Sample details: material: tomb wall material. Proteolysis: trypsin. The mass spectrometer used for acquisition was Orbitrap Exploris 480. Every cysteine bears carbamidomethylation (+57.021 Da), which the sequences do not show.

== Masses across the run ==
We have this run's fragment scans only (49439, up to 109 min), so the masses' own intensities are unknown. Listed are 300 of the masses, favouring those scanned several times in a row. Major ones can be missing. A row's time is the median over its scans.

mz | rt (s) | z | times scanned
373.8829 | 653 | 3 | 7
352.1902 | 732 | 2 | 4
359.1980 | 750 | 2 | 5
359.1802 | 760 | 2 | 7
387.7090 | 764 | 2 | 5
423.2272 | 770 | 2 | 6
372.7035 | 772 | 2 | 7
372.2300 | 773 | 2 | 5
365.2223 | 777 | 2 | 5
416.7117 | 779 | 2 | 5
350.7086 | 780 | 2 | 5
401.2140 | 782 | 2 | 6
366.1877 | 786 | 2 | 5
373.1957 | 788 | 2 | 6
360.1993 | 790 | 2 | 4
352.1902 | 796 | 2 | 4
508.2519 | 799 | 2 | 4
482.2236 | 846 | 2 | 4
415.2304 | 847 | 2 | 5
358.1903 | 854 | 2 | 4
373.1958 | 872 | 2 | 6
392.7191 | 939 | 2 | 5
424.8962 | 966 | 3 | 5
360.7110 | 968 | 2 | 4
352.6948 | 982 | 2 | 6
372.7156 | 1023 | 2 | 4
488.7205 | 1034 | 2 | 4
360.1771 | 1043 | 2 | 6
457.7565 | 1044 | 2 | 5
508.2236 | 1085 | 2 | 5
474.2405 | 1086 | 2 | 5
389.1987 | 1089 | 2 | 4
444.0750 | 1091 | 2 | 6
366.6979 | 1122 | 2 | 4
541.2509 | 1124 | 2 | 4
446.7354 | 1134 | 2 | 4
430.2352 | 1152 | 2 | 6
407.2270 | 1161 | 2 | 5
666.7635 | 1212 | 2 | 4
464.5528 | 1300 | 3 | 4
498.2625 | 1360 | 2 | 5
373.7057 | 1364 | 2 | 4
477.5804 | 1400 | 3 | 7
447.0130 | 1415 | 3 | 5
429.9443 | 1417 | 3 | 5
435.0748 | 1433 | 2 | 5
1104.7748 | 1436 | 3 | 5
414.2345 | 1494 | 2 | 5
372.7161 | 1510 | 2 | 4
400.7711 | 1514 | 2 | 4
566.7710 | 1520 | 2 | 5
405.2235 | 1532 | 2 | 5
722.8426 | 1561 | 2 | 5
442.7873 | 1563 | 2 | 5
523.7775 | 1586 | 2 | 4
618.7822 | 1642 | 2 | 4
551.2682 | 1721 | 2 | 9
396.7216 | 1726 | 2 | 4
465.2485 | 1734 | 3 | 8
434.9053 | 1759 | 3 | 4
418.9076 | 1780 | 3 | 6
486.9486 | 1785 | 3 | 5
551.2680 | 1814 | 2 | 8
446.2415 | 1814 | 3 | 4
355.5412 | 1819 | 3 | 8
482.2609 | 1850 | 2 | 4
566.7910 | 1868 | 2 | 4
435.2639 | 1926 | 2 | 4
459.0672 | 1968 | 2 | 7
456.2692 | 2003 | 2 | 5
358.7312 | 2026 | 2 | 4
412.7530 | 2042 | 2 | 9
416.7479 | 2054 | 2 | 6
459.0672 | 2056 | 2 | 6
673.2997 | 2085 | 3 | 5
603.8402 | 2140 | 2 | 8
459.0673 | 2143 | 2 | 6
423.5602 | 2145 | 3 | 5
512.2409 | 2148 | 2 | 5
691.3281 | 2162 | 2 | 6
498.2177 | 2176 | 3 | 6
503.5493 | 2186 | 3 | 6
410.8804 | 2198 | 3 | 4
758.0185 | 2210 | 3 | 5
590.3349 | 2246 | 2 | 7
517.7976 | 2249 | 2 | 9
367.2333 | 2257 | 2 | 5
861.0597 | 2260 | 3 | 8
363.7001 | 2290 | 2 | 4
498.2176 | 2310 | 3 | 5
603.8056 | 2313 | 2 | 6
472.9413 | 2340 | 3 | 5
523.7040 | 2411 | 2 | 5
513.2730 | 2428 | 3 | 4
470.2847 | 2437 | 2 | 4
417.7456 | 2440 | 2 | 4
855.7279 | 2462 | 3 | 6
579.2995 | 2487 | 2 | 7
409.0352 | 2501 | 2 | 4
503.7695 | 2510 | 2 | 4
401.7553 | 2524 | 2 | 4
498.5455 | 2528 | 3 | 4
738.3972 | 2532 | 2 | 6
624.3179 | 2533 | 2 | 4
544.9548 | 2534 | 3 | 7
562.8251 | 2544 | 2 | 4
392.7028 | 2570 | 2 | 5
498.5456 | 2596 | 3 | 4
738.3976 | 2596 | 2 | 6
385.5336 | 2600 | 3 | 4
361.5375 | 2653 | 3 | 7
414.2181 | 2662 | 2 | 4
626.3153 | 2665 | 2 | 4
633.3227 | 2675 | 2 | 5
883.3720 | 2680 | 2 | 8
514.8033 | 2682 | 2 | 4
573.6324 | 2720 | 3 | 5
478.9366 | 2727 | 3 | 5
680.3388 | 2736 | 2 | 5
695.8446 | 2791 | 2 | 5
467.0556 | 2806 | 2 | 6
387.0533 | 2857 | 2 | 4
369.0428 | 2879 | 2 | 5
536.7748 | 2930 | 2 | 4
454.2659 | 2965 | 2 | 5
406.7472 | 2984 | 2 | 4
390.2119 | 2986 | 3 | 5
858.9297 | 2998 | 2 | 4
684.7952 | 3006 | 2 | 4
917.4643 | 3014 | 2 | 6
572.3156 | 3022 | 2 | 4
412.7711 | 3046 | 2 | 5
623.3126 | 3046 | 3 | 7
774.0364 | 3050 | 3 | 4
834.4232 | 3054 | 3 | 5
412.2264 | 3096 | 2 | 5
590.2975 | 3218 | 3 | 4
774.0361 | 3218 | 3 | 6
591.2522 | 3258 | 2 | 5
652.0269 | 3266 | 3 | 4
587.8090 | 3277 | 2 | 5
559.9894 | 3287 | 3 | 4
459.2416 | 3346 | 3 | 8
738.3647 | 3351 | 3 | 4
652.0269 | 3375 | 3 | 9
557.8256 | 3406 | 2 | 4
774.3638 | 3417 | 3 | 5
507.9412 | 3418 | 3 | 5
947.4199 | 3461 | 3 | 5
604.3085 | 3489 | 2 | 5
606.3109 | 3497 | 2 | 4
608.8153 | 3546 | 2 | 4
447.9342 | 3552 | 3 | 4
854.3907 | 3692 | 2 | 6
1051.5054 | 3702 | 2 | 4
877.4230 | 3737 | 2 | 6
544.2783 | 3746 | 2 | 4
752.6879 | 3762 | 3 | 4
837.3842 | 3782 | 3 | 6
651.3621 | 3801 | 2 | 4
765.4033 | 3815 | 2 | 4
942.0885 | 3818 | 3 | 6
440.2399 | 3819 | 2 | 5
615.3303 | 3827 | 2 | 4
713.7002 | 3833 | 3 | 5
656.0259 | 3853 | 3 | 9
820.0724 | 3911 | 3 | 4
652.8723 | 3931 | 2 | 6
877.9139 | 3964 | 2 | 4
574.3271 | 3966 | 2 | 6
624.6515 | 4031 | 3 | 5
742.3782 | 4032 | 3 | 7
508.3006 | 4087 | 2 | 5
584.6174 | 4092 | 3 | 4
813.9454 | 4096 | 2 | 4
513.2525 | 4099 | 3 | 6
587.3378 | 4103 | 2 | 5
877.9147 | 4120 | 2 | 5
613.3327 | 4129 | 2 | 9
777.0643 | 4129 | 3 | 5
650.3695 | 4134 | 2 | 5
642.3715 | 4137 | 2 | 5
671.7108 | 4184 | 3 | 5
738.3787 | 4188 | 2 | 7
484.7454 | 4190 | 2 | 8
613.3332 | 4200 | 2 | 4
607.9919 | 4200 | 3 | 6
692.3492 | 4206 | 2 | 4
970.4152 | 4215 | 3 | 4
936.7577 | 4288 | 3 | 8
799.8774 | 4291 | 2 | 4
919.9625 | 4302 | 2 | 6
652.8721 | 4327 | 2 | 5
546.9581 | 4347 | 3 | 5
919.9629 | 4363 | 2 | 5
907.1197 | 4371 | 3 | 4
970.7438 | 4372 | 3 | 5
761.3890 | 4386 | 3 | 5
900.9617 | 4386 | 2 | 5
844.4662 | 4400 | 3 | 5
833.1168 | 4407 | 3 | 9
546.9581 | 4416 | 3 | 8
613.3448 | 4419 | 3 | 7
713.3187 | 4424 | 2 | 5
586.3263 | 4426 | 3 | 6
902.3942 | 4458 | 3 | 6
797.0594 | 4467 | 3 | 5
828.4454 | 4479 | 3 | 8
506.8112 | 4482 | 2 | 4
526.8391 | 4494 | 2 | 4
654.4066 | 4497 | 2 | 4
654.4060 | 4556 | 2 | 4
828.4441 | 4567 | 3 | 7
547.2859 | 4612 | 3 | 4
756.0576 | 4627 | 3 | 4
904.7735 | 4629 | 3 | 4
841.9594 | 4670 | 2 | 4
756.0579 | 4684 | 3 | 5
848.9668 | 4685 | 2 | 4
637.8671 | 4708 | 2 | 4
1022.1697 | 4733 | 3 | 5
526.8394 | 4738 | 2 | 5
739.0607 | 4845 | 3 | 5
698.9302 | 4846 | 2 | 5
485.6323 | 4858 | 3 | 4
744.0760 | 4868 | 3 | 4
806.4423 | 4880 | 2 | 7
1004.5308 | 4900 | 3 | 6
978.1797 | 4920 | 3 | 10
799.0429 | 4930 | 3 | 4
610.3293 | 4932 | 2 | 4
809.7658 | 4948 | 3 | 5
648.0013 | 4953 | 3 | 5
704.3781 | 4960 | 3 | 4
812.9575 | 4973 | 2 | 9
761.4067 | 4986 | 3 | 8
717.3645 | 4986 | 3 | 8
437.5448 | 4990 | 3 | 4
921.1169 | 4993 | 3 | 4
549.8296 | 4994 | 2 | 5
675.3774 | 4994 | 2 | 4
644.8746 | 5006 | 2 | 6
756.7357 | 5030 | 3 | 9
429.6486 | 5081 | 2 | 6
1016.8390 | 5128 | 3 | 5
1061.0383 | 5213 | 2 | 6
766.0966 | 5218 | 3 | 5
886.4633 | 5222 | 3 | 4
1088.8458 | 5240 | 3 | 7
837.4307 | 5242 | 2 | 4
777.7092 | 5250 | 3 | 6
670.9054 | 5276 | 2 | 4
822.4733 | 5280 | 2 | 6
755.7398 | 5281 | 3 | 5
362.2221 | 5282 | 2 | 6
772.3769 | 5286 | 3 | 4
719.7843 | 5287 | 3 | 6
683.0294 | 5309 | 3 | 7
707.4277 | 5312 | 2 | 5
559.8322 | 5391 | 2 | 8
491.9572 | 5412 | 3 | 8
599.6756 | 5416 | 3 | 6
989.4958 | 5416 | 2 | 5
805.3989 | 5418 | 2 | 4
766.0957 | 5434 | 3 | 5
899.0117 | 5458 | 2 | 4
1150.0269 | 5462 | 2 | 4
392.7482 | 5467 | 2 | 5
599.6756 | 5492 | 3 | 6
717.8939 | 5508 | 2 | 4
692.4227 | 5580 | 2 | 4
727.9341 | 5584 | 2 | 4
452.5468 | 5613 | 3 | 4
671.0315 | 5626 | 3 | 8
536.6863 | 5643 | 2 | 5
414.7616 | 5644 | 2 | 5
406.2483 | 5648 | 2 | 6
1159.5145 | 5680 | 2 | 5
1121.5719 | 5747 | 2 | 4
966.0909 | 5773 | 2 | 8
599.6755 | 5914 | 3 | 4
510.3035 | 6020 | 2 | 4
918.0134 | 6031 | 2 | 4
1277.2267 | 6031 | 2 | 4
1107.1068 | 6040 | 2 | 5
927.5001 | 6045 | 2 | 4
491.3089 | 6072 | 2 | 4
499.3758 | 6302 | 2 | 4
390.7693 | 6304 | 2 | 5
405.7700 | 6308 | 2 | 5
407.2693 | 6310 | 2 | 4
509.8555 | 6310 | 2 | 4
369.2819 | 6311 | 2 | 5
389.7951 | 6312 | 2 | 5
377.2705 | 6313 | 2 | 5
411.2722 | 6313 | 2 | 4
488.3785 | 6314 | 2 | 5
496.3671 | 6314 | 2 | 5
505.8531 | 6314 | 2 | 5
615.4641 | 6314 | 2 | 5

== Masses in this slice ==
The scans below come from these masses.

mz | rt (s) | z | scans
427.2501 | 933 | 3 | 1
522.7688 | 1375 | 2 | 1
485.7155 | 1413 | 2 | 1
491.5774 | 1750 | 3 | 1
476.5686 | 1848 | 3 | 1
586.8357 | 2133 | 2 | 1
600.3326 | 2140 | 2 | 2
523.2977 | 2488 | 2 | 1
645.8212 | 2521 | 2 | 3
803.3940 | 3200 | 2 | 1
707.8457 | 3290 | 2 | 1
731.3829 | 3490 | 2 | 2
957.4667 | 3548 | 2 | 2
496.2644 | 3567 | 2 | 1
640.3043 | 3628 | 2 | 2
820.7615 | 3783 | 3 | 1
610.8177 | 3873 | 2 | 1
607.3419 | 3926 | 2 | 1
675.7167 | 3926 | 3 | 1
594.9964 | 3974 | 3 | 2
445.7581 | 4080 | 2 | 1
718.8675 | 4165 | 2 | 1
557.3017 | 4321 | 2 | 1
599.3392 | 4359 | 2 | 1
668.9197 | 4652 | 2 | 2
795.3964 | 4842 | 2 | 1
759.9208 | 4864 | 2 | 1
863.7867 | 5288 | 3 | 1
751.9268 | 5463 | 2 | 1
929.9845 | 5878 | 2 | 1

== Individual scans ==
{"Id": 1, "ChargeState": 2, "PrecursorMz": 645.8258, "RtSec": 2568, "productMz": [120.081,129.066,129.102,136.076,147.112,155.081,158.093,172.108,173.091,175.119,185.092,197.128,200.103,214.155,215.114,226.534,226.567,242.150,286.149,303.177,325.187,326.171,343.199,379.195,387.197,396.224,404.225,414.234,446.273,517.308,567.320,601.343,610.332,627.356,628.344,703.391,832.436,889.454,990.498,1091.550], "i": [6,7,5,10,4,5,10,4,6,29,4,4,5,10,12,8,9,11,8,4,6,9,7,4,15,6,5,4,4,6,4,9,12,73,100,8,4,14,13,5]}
Candidates, best first:
1. AGATTGEWAGTLR | very high
Fragment matches:
b2 129.066
y1-NH3 158.093
a3 172.108
y1 175.119
b3 200.103
internal AGTL 343.199
y4 446.273
y5 517.308
y6 703.391
y7 832.436
y8 889.454
y9 990.498
y10 1091.550

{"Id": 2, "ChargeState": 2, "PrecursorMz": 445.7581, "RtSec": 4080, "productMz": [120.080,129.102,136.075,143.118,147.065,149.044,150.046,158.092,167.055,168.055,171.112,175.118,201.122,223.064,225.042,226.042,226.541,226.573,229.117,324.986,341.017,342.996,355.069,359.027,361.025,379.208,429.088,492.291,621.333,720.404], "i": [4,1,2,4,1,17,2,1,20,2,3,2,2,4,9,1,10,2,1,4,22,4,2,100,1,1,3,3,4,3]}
Candidates, best first:
1. GLVEIFGR | moderate
2. VAVEFAVR | very low
Fragment matches under the best match:
immonium F 120.080
a2 143.118
y1-NH3 158.092
b2 171.112
y1 175.118
y3 379.208
y4 492.291
y5 621.333
y6 720.404

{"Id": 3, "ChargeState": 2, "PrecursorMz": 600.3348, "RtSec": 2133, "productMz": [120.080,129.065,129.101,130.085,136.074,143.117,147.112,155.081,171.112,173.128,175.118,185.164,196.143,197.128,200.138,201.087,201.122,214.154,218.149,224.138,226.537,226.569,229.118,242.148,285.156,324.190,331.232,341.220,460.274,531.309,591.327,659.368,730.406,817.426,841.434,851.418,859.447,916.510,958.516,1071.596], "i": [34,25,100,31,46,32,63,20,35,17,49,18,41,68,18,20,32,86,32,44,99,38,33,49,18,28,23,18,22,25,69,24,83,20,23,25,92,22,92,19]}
Candidates, best first:
1. QLVEAQAELAK | very high
Fragment matches:
y1-H2O 129.101
y1-NH3 130.085
y1 147.112
y2-H2O 200.138
internal EA 201.087
y2-NH3 201.122
a2 214.154
y2 218.149
b2-H2O 224.138
internal VE 229.118
b2 242.148
b3-NH3 324.190
y3 331.232
b3 341.220
y4 460.274
y5 531.309
prec-H2O++ 591.327
y6 659.368
y7 730.406
y8-H2O 841.434
b8-H2O 851.418
y8 859.447
y9 958.516
y10 1071.596

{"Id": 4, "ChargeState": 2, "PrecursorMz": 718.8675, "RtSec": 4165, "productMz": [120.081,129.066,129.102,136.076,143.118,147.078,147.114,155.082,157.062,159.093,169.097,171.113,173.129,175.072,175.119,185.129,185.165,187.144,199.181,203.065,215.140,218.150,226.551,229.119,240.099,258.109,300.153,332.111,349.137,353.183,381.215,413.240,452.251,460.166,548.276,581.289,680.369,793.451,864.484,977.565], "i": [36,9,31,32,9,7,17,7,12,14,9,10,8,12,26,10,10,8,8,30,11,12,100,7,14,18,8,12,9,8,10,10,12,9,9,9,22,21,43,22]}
Candidates, best first: no confident match

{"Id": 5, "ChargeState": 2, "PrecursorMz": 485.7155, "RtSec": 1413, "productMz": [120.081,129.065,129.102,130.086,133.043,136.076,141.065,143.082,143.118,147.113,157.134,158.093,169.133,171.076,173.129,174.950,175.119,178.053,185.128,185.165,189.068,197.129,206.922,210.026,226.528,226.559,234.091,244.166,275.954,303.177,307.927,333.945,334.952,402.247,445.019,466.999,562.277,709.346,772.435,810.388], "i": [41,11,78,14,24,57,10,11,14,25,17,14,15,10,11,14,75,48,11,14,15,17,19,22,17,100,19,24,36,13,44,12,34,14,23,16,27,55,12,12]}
Candidates, best first:
1. CTFCVQR | high
Fragment matches:
immonium F 120.081
a1 133.043
y1-NH3 158.093
y1 175.119
a2 234.091
y2 303.177
y3 402.247
y4 562.277
y5 709.346
y6 810.388

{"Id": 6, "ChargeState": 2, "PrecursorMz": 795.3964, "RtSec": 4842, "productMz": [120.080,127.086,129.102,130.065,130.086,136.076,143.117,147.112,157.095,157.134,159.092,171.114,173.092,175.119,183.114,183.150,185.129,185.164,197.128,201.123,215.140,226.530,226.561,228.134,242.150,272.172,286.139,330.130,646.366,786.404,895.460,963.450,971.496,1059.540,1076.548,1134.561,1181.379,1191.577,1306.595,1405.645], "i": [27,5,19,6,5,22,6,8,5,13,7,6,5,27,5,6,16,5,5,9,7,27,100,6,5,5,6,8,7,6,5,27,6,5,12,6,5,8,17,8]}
Candidates, best first:
1. LAVDDISDDWIATR | very high
Fragment matches:
a2 157.134
immonium W 159.092
y1 175.119
b2 185.129
internal AVD 286.139
internal VDD 330.130
y5 646.366
prec-H2O++ 786.404
y8 963.450
y9 1076.548
y10 1191.577
y11 1306.595
y12 1405.645

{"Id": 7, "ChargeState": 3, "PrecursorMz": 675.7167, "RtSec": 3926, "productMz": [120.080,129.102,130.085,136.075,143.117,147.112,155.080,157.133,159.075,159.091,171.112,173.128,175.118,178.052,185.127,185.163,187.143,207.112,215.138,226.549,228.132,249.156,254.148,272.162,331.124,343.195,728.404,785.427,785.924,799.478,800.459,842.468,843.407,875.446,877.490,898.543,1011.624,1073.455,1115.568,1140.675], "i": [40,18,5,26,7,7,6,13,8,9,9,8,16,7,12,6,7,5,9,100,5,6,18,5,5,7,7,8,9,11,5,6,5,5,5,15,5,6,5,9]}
Candidates, best first:
1. GTLAINSEVEIVGIRPTQK | very high
Fragment matches:
y1-H2O 129.102
y1-NH3 130.085
y1 147.112
b2 159.075
y4-H2O++ 228.132
b3-H2O 254.148
b3 272.162
internal NSE 331.124
b4 343.195
y13++ 728.404
y14++ 785.427
y14++ isotope 785.924
y7 799.478
y16++ 877.490
y8 898.543
y9 1011.624
y10 1140.675

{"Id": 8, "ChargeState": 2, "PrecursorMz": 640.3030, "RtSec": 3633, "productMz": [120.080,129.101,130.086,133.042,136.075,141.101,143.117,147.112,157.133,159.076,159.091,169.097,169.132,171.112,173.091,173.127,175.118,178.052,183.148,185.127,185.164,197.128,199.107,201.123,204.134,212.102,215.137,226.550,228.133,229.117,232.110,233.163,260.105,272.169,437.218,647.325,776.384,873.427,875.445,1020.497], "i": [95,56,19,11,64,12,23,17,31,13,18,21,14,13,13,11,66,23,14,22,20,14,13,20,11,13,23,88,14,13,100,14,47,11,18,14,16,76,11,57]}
Candidates, best first:
1. CVFPELTEER | very high
Fragment matches:
immonium F 120.080
a1 133.042
y1 175.118
internal LT-H2O 197.128
internal LT 215.137
a2 232.110
b2 260.105
y7++ 437.218
y5 647.325
y6 776.384
y7 873.427
y8 1020.497

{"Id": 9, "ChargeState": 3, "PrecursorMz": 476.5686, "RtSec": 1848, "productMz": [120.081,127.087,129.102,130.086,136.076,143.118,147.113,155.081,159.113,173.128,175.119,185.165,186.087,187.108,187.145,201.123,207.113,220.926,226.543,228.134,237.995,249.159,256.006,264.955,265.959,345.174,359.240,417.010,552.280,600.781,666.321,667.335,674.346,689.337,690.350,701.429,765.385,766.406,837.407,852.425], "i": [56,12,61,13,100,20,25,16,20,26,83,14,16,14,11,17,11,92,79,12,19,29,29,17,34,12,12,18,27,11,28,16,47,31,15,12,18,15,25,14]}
Candidates, best first:
1. VQGPEDIHYVDR | high
Fragment matches:
immonium Y 136.076
y1 175.119
b2 228.134
y5++ 345.174
y4 552.280
y10++ 600.781
y5 689.337

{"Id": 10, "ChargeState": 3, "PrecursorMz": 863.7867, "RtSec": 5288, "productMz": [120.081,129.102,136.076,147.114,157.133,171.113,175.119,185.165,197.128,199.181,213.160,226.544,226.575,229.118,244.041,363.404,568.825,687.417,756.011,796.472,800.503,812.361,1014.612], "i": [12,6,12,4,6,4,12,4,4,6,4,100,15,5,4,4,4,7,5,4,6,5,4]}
Candidates, best first: no confident match

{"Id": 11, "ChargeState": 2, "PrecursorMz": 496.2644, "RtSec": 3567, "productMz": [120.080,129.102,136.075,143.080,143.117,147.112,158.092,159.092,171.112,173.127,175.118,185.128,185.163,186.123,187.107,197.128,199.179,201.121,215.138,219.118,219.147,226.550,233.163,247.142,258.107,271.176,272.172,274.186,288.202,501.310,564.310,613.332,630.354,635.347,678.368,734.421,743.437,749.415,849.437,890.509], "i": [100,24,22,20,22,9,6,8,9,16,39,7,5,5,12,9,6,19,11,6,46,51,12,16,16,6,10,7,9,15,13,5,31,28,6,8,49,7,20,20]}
Candidates, best first:
1. AADVAEFLR | very high
Fragment matches:
immonium F 120.080
b2 143.080
y1-NH3 158.092
y1 175.118
b3 258.107
y2-NH3 271.176
y2 288.202
y4 564.310
y5 635.347
y6 734.421
y7 849.437

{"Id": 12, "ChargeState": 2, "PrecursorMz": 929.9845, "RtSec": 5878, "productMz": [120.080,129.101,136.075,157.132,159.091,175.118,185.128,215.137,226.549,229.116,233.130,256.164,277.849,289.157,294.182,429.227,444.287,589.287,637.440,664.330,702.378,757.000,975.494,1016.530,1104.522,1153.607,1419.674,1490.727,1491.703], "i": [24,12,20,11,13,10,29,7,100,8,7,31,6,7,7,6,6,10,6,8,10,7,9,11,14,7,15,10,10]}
Candidates, best first:
1. ALALATDVESWIAAGGGEK | high
Fragment matches:
y1-H2O 129.101
a2 157.132
immonium W 159.091
b2 185.128
b3 256.164
y7 589.287
y8 702.378
y10 975.494
y11 1104.522
y14 1419.674
y15 1490.727

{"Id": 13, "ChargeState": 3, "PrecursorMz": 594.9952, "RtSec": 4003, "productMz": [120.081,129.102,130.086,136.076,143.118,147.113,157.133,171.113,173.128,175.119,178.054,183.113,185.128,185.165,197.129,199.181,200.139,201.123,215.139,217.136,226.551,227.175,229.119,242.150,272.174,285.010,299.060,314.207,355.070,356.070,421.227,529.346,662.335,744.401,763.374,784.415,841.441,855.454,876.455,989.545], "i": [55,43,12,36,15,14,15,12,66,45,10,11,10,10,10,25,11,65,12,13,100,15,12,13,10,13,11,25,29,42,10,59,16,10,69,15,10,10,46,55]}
Candidates, best first:
1. KLLDQGQ(+0.98)AGDNIGALIR | low
2. KLLDQ(+0.98)GQAGDNIGALIR | very low
Fragment matches under the best match:
y1 175.119
y5 529.346
b7 784.415
b8 855.454

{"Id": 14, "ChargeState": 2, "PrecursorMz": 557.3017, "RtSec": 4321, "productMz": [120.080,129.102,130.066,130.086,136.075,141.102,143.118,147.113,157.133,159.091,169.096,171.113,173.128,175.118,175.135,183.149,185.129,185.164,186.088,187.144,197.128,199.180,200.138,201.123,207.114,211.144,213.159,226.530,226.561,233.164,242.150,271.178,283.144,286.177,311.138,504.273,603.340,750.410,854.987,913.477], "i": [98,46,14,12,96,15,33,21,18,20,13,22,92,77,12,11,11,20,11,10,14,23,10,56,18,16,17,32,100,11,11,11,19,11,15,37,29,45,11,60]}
Candidates, best first:
1. SIYFVLTDR | very high
Fragment matches:
immonium F 120.080
immonium Y 136.075
a2 173.128
y1 175.118
internal VL-CO 185.164
b2 201.123
internal VL 213.159
internal YF-CO 283.144
internal YF 311.138
y4 504.273
y5 603.340
y6 750.410
y7 913.477

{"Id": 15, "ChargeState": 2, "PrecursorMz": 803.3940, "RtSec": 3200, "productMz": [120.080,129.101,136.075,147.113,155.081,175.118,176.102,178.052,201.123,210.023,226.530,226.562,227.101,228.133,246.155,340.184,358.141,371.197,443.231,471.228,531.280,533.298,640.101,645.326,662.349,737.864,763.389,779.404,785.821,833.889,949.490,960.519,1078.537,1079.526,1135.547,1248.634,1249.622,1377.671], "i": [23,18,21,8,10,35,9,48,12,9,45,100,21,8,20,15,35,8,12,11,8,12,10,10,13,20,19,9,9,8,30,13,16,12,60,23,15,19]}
Candidates, best first:
1. MPELGESVTEGTVTR | very high
Fragment matches:
y1 175.118
internal PEL 340.184
b3 358.141
a4 443.231
b4 471.228
y5 533.298
y6-NH3 645.326
y6 662.349
y14++ 737.864
y7 763.389
y9 949.490
y10 1078.537
y11 1135.547
y12 1248.634
y13 1377.671

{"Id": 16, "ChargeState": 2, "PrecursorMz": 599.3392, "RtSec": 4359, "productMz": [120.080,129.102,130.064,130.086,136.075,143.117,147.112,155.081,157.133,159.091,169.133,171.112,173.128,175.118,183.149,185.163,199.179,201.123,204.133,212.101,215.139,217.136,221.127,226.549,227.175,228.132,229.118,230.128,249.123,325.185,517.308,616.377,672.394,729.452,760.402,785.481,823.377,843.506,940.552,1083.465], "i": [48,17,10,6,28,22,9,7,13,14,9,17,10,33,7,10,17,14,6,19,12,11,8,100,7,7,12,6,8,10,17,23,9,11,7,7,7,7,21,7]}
Candidates, best first:
1. WAPNIVTALGR | high
Fragment matches:
immonium W 159.091
y1 175.118
a2 230.128
internal PNI 325.185
y5 517.308
y6 616.377
y7 729.452
y8 843.506
y9 940.552

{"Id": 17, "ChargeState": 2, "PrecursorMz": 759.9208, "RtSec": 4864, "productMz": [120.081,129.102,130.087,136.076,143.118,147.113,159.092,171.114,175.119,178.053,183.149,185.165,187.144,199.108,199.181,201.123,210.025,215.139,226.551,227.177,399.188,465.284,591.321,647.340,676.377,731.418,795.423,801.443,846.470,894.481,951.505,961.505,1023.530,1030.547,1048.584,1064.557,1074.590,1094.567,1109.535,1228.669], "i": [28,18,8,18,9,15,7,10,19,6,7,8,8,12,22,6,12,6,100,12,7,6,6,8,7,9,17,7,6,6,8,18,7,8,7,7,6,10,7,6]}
Candidates, best first:
1. LLPTAEVGFLGM(+15.99)VR | very high
Fragment matches:
immonium F 120.081
y1 175.119
a2 199.181
b2 227.177
internal PTAE 399.188
y5 591.321
y7-CH4SO 731.418
y7 795.423
y8 894.481
y9 1023.530
y10 1094.567
y12-CH4SO 1228.669

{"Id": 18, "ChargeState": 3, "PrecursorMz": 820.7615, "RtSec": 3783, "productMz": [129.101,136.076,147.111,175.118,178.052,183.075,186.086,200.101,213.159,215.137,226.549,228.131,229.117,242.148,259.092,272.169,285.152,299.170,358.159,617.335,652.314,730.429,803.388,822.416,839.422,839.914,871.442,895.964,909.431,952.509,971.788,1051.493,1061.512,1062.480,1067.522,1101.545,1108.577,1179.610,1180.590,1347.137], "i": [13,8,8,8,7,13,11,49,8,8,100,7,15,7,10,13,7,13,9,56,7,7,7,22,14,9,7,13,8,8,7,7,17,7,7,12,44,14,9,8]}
Candidates, best first:
1. AQVEEIIGQGQQAPSGHIPFTPR | very high
Fragment matches:
y1 175.118
b2-NH3 183.075
internal GQ 186.086
b2 200.101
internal QV 228.131
internal VE 229.117
internal EE 259.092
y2 272.169
b3 299.170
internal VEE 358.159
y5 617.335
b6-H2O 652.314
y6 730.429
b8-H2O 822.416
y16++ 839.422
y17++ 895.964
y18++ 952.509
y10 1108.577
y11 1179.610

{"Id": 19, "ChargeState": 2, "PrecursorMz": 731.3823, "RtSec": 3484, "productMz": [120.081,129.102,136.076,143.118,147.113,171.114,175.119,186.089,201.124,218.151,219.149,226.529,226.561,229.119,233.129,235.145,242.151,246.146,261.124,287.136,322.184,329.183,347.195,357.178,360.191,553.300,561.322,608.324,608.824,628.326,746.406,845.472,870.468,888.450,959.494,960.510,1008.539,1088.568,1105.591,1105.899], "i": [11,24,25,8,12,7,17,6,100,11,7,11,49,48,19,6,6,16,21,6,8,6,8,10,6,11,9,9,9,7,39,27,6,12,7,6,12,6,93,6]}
Candidates, best first:
1. DLQPYVGQTLEAK | very high
Fragment matches:
y1-H2O 129.102
immonium Y 136.076
y1 147.113
internal GQ 186.089
a2 201.124
y2 218.151
b2 229.119
internal PY-CO 233.129
internal LQ 242.151
internal PY 261.124
internal GQT 287.136
a3 329.183
y3 347.195
b3 357.178
internal PYV 360.191
y10++ 553.300
y5 561.322
y11-H2O++ 608.324
y11-H2O++ isotope 608.824
y7 746.406
y8 845.472
y9 1008.539
y10-NH3 1088.568
y10 1105.591

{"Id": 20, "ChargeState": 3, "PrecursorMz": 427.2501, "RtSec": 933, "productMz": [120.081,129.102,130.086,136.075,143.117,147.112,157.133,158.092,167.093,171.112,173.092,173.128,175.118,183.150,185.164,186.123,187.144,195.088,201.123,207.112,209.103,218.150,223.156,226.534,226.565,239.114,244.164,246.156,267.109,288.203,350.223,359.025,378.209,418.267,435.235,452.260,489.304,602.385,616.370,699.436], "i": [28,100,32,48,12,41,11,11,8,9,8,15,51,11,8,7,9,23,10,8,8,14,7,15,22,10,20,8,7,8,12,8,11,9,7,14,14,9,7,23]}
Candidates, best first:
1. KSVHEPLATGIK | very high
Fragment matches:
y1-H2O 129.102
y1-NH3 130.086
y1 147.112
y4-NH3++ 201.123
y7++ 350.223
y4 418.267
b4-NH3 435.235
b4 452.260
y5 489.304
y6 602.385
y7 699.436

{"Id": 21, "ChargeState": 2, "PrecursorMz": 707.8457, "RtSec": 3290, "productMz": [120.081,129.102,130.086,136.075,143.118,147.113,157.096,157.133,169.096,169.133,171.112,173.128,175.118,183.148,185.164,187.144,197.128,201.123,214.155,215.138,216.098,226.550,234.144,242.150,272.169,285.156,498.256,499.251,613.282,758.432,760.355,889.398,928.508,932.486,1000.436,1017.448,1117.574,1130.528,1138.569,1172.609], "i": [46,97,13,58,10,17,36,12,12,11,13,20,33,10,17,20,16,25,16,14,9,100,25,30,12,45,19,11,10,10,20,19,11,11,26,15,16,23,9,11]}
Candidates, best first:
1. GVQLQEFDTYSK | very high
Fragment matches:
immonium F 120.081
a2 129.102
y1-NH3 130.086
immonium Y 136.075
y1 147.113
b2 157.096
internal QL-CO 214.155
y2 234.144
internal QL 242.150
b3 285.156
y4 498.256
internal QLQE 499.251
y5 613.282
y6 760.355
y7 889.398
y8-NH3 1000.436
y8 1017.448
y9 1130.528

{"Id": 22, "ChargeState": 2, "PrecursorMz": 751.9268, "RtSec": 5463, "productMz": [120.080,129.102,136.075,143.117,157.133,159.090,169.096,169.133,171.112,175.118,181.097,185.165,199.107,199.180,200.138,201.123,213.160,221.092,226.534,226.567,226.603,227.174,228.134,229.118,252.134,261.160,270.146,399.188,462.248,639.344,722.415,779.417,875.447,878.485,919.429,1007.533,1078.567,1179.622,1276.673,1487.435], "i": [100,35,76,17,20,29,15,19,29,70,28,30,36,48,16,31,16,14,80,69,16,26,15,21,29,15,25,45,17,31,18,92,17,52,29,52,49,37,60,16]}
Compared with scan 17, this peptide measures about 15.99 Da lighter. The peaks in common include scan 17's b2 and y1. Shifted by that mass: that scan's y7 to 779.417, y8 to 878.485, y9 to 1007.533, y10 to 1078.567.
Candidates, best first:
1. LLPTAEVGFLGMVR | very high
Fragment matches:
immonium F 120.080
internal LG-CO 143.117
internal LG 171.112
y1 175.118
internal PT-H2O 181.097
internal PT 199.107
a2 199.180
internal EV-CO 201.123
b2 227.174
internal EV 229.118
internal PTA-H2O 252.134
internal FL 261.160
internal PTA 270.146
internal PTAE 399.188
y4 462.248
y6 722.415
y7 779.417
y8 878.485
y9 1007.533
y10 1078.567
y11 1179.622
y12 1276.673

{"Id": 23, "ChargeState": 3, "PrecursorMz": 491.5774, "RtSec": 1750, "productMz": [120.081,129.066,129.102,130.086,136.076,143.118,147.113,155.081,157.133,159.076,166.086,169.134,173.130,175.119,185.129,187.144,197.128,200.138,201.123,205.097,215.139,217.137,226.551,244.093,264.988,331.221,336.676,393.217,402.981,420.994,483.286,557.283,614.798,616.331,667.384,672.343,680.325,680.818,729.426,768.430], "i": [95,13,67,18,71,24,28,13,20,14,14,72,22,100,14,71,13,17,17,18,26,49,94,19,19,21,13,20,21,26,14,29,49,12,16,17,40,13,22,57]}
Candidates, best first:
1. LMDQAEIPEDRR | very high
Fragment matches:
y1 175.119
a2 217.137
y2 331.221
y5++ 336.676
y6++ 393.217
y9++ 557.283
y10++ 614.798
y5 672.343
y11++ 680.325

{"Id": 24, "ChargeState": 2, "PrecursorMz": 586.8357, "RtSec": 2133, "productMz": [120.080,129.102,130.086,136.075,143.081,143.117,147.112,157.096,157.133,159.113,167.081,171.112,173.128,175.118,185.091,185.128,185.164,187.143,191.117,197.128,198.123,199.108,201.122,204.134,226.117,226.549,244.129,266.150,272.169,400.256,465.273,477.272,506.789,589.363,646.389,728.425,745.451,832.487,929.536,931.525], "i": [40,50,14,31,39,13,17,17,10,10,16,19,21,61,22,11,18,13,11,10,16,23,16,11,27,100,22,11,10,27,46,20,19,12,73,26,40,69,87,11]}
Candidates, best first:
1. AATPSVGTTVIR | very high
Fragment matches:
internal VG-CO 129.102
b2 143.081
internal VG 157.096
internal PS-H2O 167.081
internal TP-CO 171.112
internal TV-CO 173.128
y1 175.118
internal PS 185.091
internal TP 199.108
internal TV 201.122
b3-H2O 226.117
b3 244.129
y9++ 465.273
y10-H2O++ 506.789
y5 589.363
y6 646.389
y7-NH3 728.425
y7 745.451
y8 832.487
y9 929.536

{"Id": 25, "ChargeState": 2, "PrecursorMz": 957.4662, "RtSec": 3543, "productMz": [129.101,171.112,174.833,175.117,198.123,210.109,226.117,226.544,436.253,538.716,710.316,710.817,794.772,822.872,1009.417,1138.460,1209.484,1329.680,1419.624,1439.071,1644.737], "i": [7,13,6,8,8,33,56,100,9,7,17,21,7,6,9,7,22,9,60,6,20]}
Candidates, best first:
1. VAVPQPIAESCNELCAR | high
Fragment matches:
b2 171.112
y1 175.117
internal PQPI 436.253
y12++ 710.316
y12++ isotope 710.817
y14++ 822.872
y8 1009.417
y9 1138.460
y10 1209.484
y12 1419.624
y14 1644.737

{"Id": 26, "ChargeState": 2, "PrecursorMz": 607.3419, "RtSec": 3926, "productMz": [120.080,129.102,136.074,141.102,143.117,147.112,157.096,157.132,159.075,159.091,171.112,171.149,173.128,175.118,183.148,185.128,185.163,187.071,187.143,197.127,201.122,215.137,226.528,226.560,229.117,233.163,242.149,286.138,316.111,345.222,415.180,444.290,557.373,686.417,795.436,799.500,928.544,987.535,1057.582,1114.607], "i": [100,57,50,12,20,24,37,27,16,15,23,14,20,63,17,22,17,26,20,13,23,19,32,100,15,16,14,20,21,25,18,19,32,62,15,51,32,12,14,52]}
Candidates, best first:
1. VGEEIEIVGLR | moderate
2. VGEEVEILGIR | very low
Fragment matches under the best match:
a2 129.102
internal GL-CO 143.117
b2 157.096
internal GE-CO 159.075
internal GL 171.112
y1 175.118
internal GE 187.071
b3 286.138
internal GEE 316.111
y3 345.222
b4 415.180
y4 444.290
y5 557.373
y6 686.417
y7 799.500
y8 928.544
y9 1057.582
y10 1114.607

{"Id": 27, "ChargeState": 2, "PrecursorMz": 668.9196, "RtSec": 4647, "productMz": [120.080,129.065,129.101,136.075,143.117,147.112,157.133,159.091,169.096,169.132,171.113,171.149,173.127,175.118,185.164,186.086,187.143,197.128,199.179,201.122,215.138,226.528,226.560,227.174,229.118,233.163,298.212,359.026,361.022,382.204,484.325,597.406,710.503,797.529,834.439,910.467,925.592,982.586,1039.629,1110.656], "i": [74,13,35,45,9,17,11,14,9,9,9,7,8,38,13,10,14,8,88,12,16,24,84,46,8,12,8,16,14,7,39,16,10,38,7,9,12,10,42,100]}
Candidates, best first:
1. IIAGGQSLLPVLR | very high
Fragment matches:
internal AG 129.065
internal PV-CO 169.132
internal SL-CO 173.127
y1 175.118
internal GQ 186.086
internal PV 197.128
a2 199.179
internal SL 201.122
b2 227.174
b3 298.212
y4 484.325
y5 597.406
y6 710.503
y7 797.529
y8 925.592
y9 982.586
y10 1039.629
y11 1110.656

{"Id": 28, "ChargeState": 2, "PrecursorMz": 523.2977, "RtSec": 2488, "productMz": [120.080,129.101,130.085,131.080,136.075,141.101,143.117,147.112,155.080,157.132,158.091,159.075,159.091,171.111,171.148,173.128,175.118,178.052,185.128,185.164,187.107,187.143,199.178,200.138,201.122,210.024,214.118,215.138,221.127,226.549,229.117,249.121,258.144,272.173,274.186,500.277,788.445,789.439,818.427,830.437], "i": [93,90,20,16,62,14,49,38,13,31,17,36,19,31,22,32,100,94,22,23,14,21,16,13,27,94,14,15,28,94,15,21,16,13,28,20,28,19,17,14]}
Candidates, best first:
1. TGVGTLIAEGK | very low
2. TGVGTLLAEGK | very low
Fragment matches under the best match:
y1-H2O 129.101
y1-NH3 130.085
a2 131.080
y1 147.112
b2 159.075
y2-NH3 187.107
b3 258.144
y5-NH3 500.277
y8 788.445

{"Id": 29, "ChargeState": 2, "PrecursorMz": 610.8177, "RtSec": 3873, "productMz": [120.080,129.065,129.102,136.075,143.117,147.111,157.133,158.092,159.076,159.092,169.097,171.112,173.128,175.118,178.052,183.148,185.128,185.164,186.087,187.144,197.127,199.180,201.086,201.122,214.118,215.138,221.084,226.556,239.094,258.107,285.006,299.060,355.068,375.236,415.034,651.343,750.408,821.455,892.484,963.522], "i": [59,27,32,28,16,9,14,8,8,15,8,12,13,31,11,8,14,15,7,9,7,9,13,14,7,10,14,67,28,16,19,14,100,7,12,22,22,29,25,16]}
Candidates, best first:
1. GAEAAAVFESLR | very high
Fragment matches:
immonium F 120.080
b2 129.065
y1-NH3 158.092
y1 175.118
internal AAA 214.118
b3 258.107
y3 375.236
y5 651.343
y6 750.408
y7 821.455
y8 892.484
y9 963.522

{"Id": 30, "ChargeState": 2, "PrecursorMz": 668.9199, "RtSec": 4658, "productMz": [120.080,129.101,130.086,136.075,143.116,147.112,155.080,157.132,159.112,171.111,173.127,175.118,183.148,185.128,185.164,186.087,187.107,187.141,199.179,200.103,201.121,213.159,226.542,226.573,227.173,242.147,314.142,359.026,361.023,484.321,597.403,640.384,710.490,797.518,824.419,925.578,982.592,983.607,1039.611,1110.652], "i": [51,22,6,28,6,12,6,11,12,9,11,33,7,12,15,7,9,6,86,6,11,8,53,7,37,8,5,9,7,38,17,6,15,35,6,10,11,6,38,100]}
The same precursor as scan 27 and at about the same time. Recurring here: that scan's y4, y5, y6, y7, y8, y9, y10 and y11.
Candidates, best first:
1. IIAGGQSLLPVLR | very high
Fragment matches:
internal IA-CO 157.132
internal SL-CO 173.127
y1 175.118
internal IA 185.128
internal VL-CO 185.164
internal GQ 186.087
a2 199.179
internal SL 201.121
internal VL 213.159
b2 227.173
internal IAG 242.147
internal AGGQ 314.142
y4 484.321
y5 597.403
y6 710.490
y7 797.518
y8 925.578
y9 982.592
y10 1039.611
y11 1110.652

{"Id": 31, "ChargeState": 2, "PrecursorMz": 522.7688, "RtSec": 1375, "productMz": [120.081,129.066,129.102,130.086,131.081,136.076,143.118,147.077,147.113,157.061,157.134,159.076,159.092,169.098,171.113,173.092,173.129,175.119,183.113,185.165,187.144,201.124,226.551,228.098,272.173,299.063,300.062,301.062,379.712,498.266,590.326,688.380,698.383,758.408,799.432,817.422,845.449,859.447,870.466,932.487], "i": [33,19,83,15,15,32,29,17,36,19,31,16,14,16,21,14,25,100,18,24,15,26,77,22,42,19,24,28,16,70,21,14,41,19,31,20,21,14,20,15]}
Candidates, best first:
1. SSATSLPEPR | high
Fragment matches:
a2 147.077
b2-H2O 157.061
y1 175.119
b3-H2O 228.098
y2 272.173
y4 498.266
y6 698.383
y7 799.432
y8 870.466

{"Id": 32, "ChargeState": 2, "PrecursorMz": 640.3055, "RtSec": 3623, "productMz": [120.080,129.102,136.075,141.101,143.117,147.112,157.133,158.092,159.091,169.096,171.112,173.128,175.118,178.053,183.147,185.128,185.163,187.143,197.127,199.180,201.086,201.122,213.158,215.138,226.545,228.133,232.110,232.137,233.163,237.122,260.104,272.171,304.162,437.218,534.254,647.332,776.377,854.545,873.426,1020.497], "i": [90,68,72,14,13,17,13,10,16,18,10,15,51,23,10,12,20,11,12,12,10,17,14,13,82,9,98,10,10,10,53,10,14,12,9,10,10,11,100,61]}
Same precursor as scan 8 and at about the same time. The peaks in common include that scan's b2, y1, y5, y6, y7, y7++ and y8.
Candidates, best first:
1. CVFPELTEER | very high
Fragment matches:
immonium F 120.080
y1-NH3 158.092
y1 175.118
internal LT-CO 187.143
internal LT-H2O 197.127
internal LT 215.138
a2 232.110
b2 260.104
y2 304.162
y7++ 437.218
y4 534.254
y5 647.332
y6 776.377
y7 873.426
y8 1020.497

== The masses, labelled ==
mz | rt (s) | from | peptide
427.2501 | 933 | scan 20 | KSVHEPLATGIK
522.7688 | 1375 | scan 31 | SSATSLPEPR
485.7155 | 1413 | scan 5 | CTFCVQR
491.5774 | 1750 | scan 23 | LMDQAEIPEDRR
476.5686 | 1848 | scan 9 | VQGPEDIHYVDR
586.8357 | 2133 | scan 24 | AATPSVGTTVIR
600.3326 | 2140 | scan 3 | QLVEAQAELAK
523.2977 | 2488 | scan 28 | TGVGTLIAEGK (only a guess)
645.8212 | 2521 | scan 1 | AGATTGEWAGTLR
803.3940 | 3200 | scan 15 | MPELGESVTEGTVTR
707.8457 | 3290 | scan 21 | GVQLQEFDTYSK
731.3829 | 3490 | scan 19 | DLQPYVGQTLEAK
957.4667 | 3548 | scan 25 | VAVPQPIAESCNELCAR
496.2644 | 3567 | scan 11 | AADVAEFLR
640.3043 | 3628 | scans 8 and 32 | CVFPELTEER
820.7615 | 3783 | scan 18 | AQVEEIIGQGQQAPSGHIPFTPR
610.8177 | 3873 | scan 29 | GAEAAAVFESLR
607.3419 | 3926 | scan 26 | VGEEIEIVGLR (uncertain)
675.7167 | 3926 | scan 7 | GTLAINSEVEIVGIRPTQK
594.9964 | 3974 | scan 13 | KLLDQGQ(+0.98)AGDNIGALIR (only a guess)
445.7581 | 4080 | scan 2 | GLVEIFGR (uncertain)
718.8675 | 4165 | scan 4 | unknown
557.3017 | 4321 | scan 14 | SIYFVLTDR
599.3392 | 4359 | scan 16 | WAPNIVTALGR
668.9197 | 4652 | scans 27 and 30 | IIAGGQSLLPVLR
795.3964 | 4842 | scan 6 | LAVDDISDDWIATR
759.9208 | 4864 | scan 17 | LLPTAEVGFLGM(+15.99)VR
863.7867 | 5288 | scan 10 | unknown
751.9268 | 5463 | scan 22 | LLPTAEVGFLGMVR
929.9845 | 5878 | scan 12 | ALALATDVESWIAAGGGEK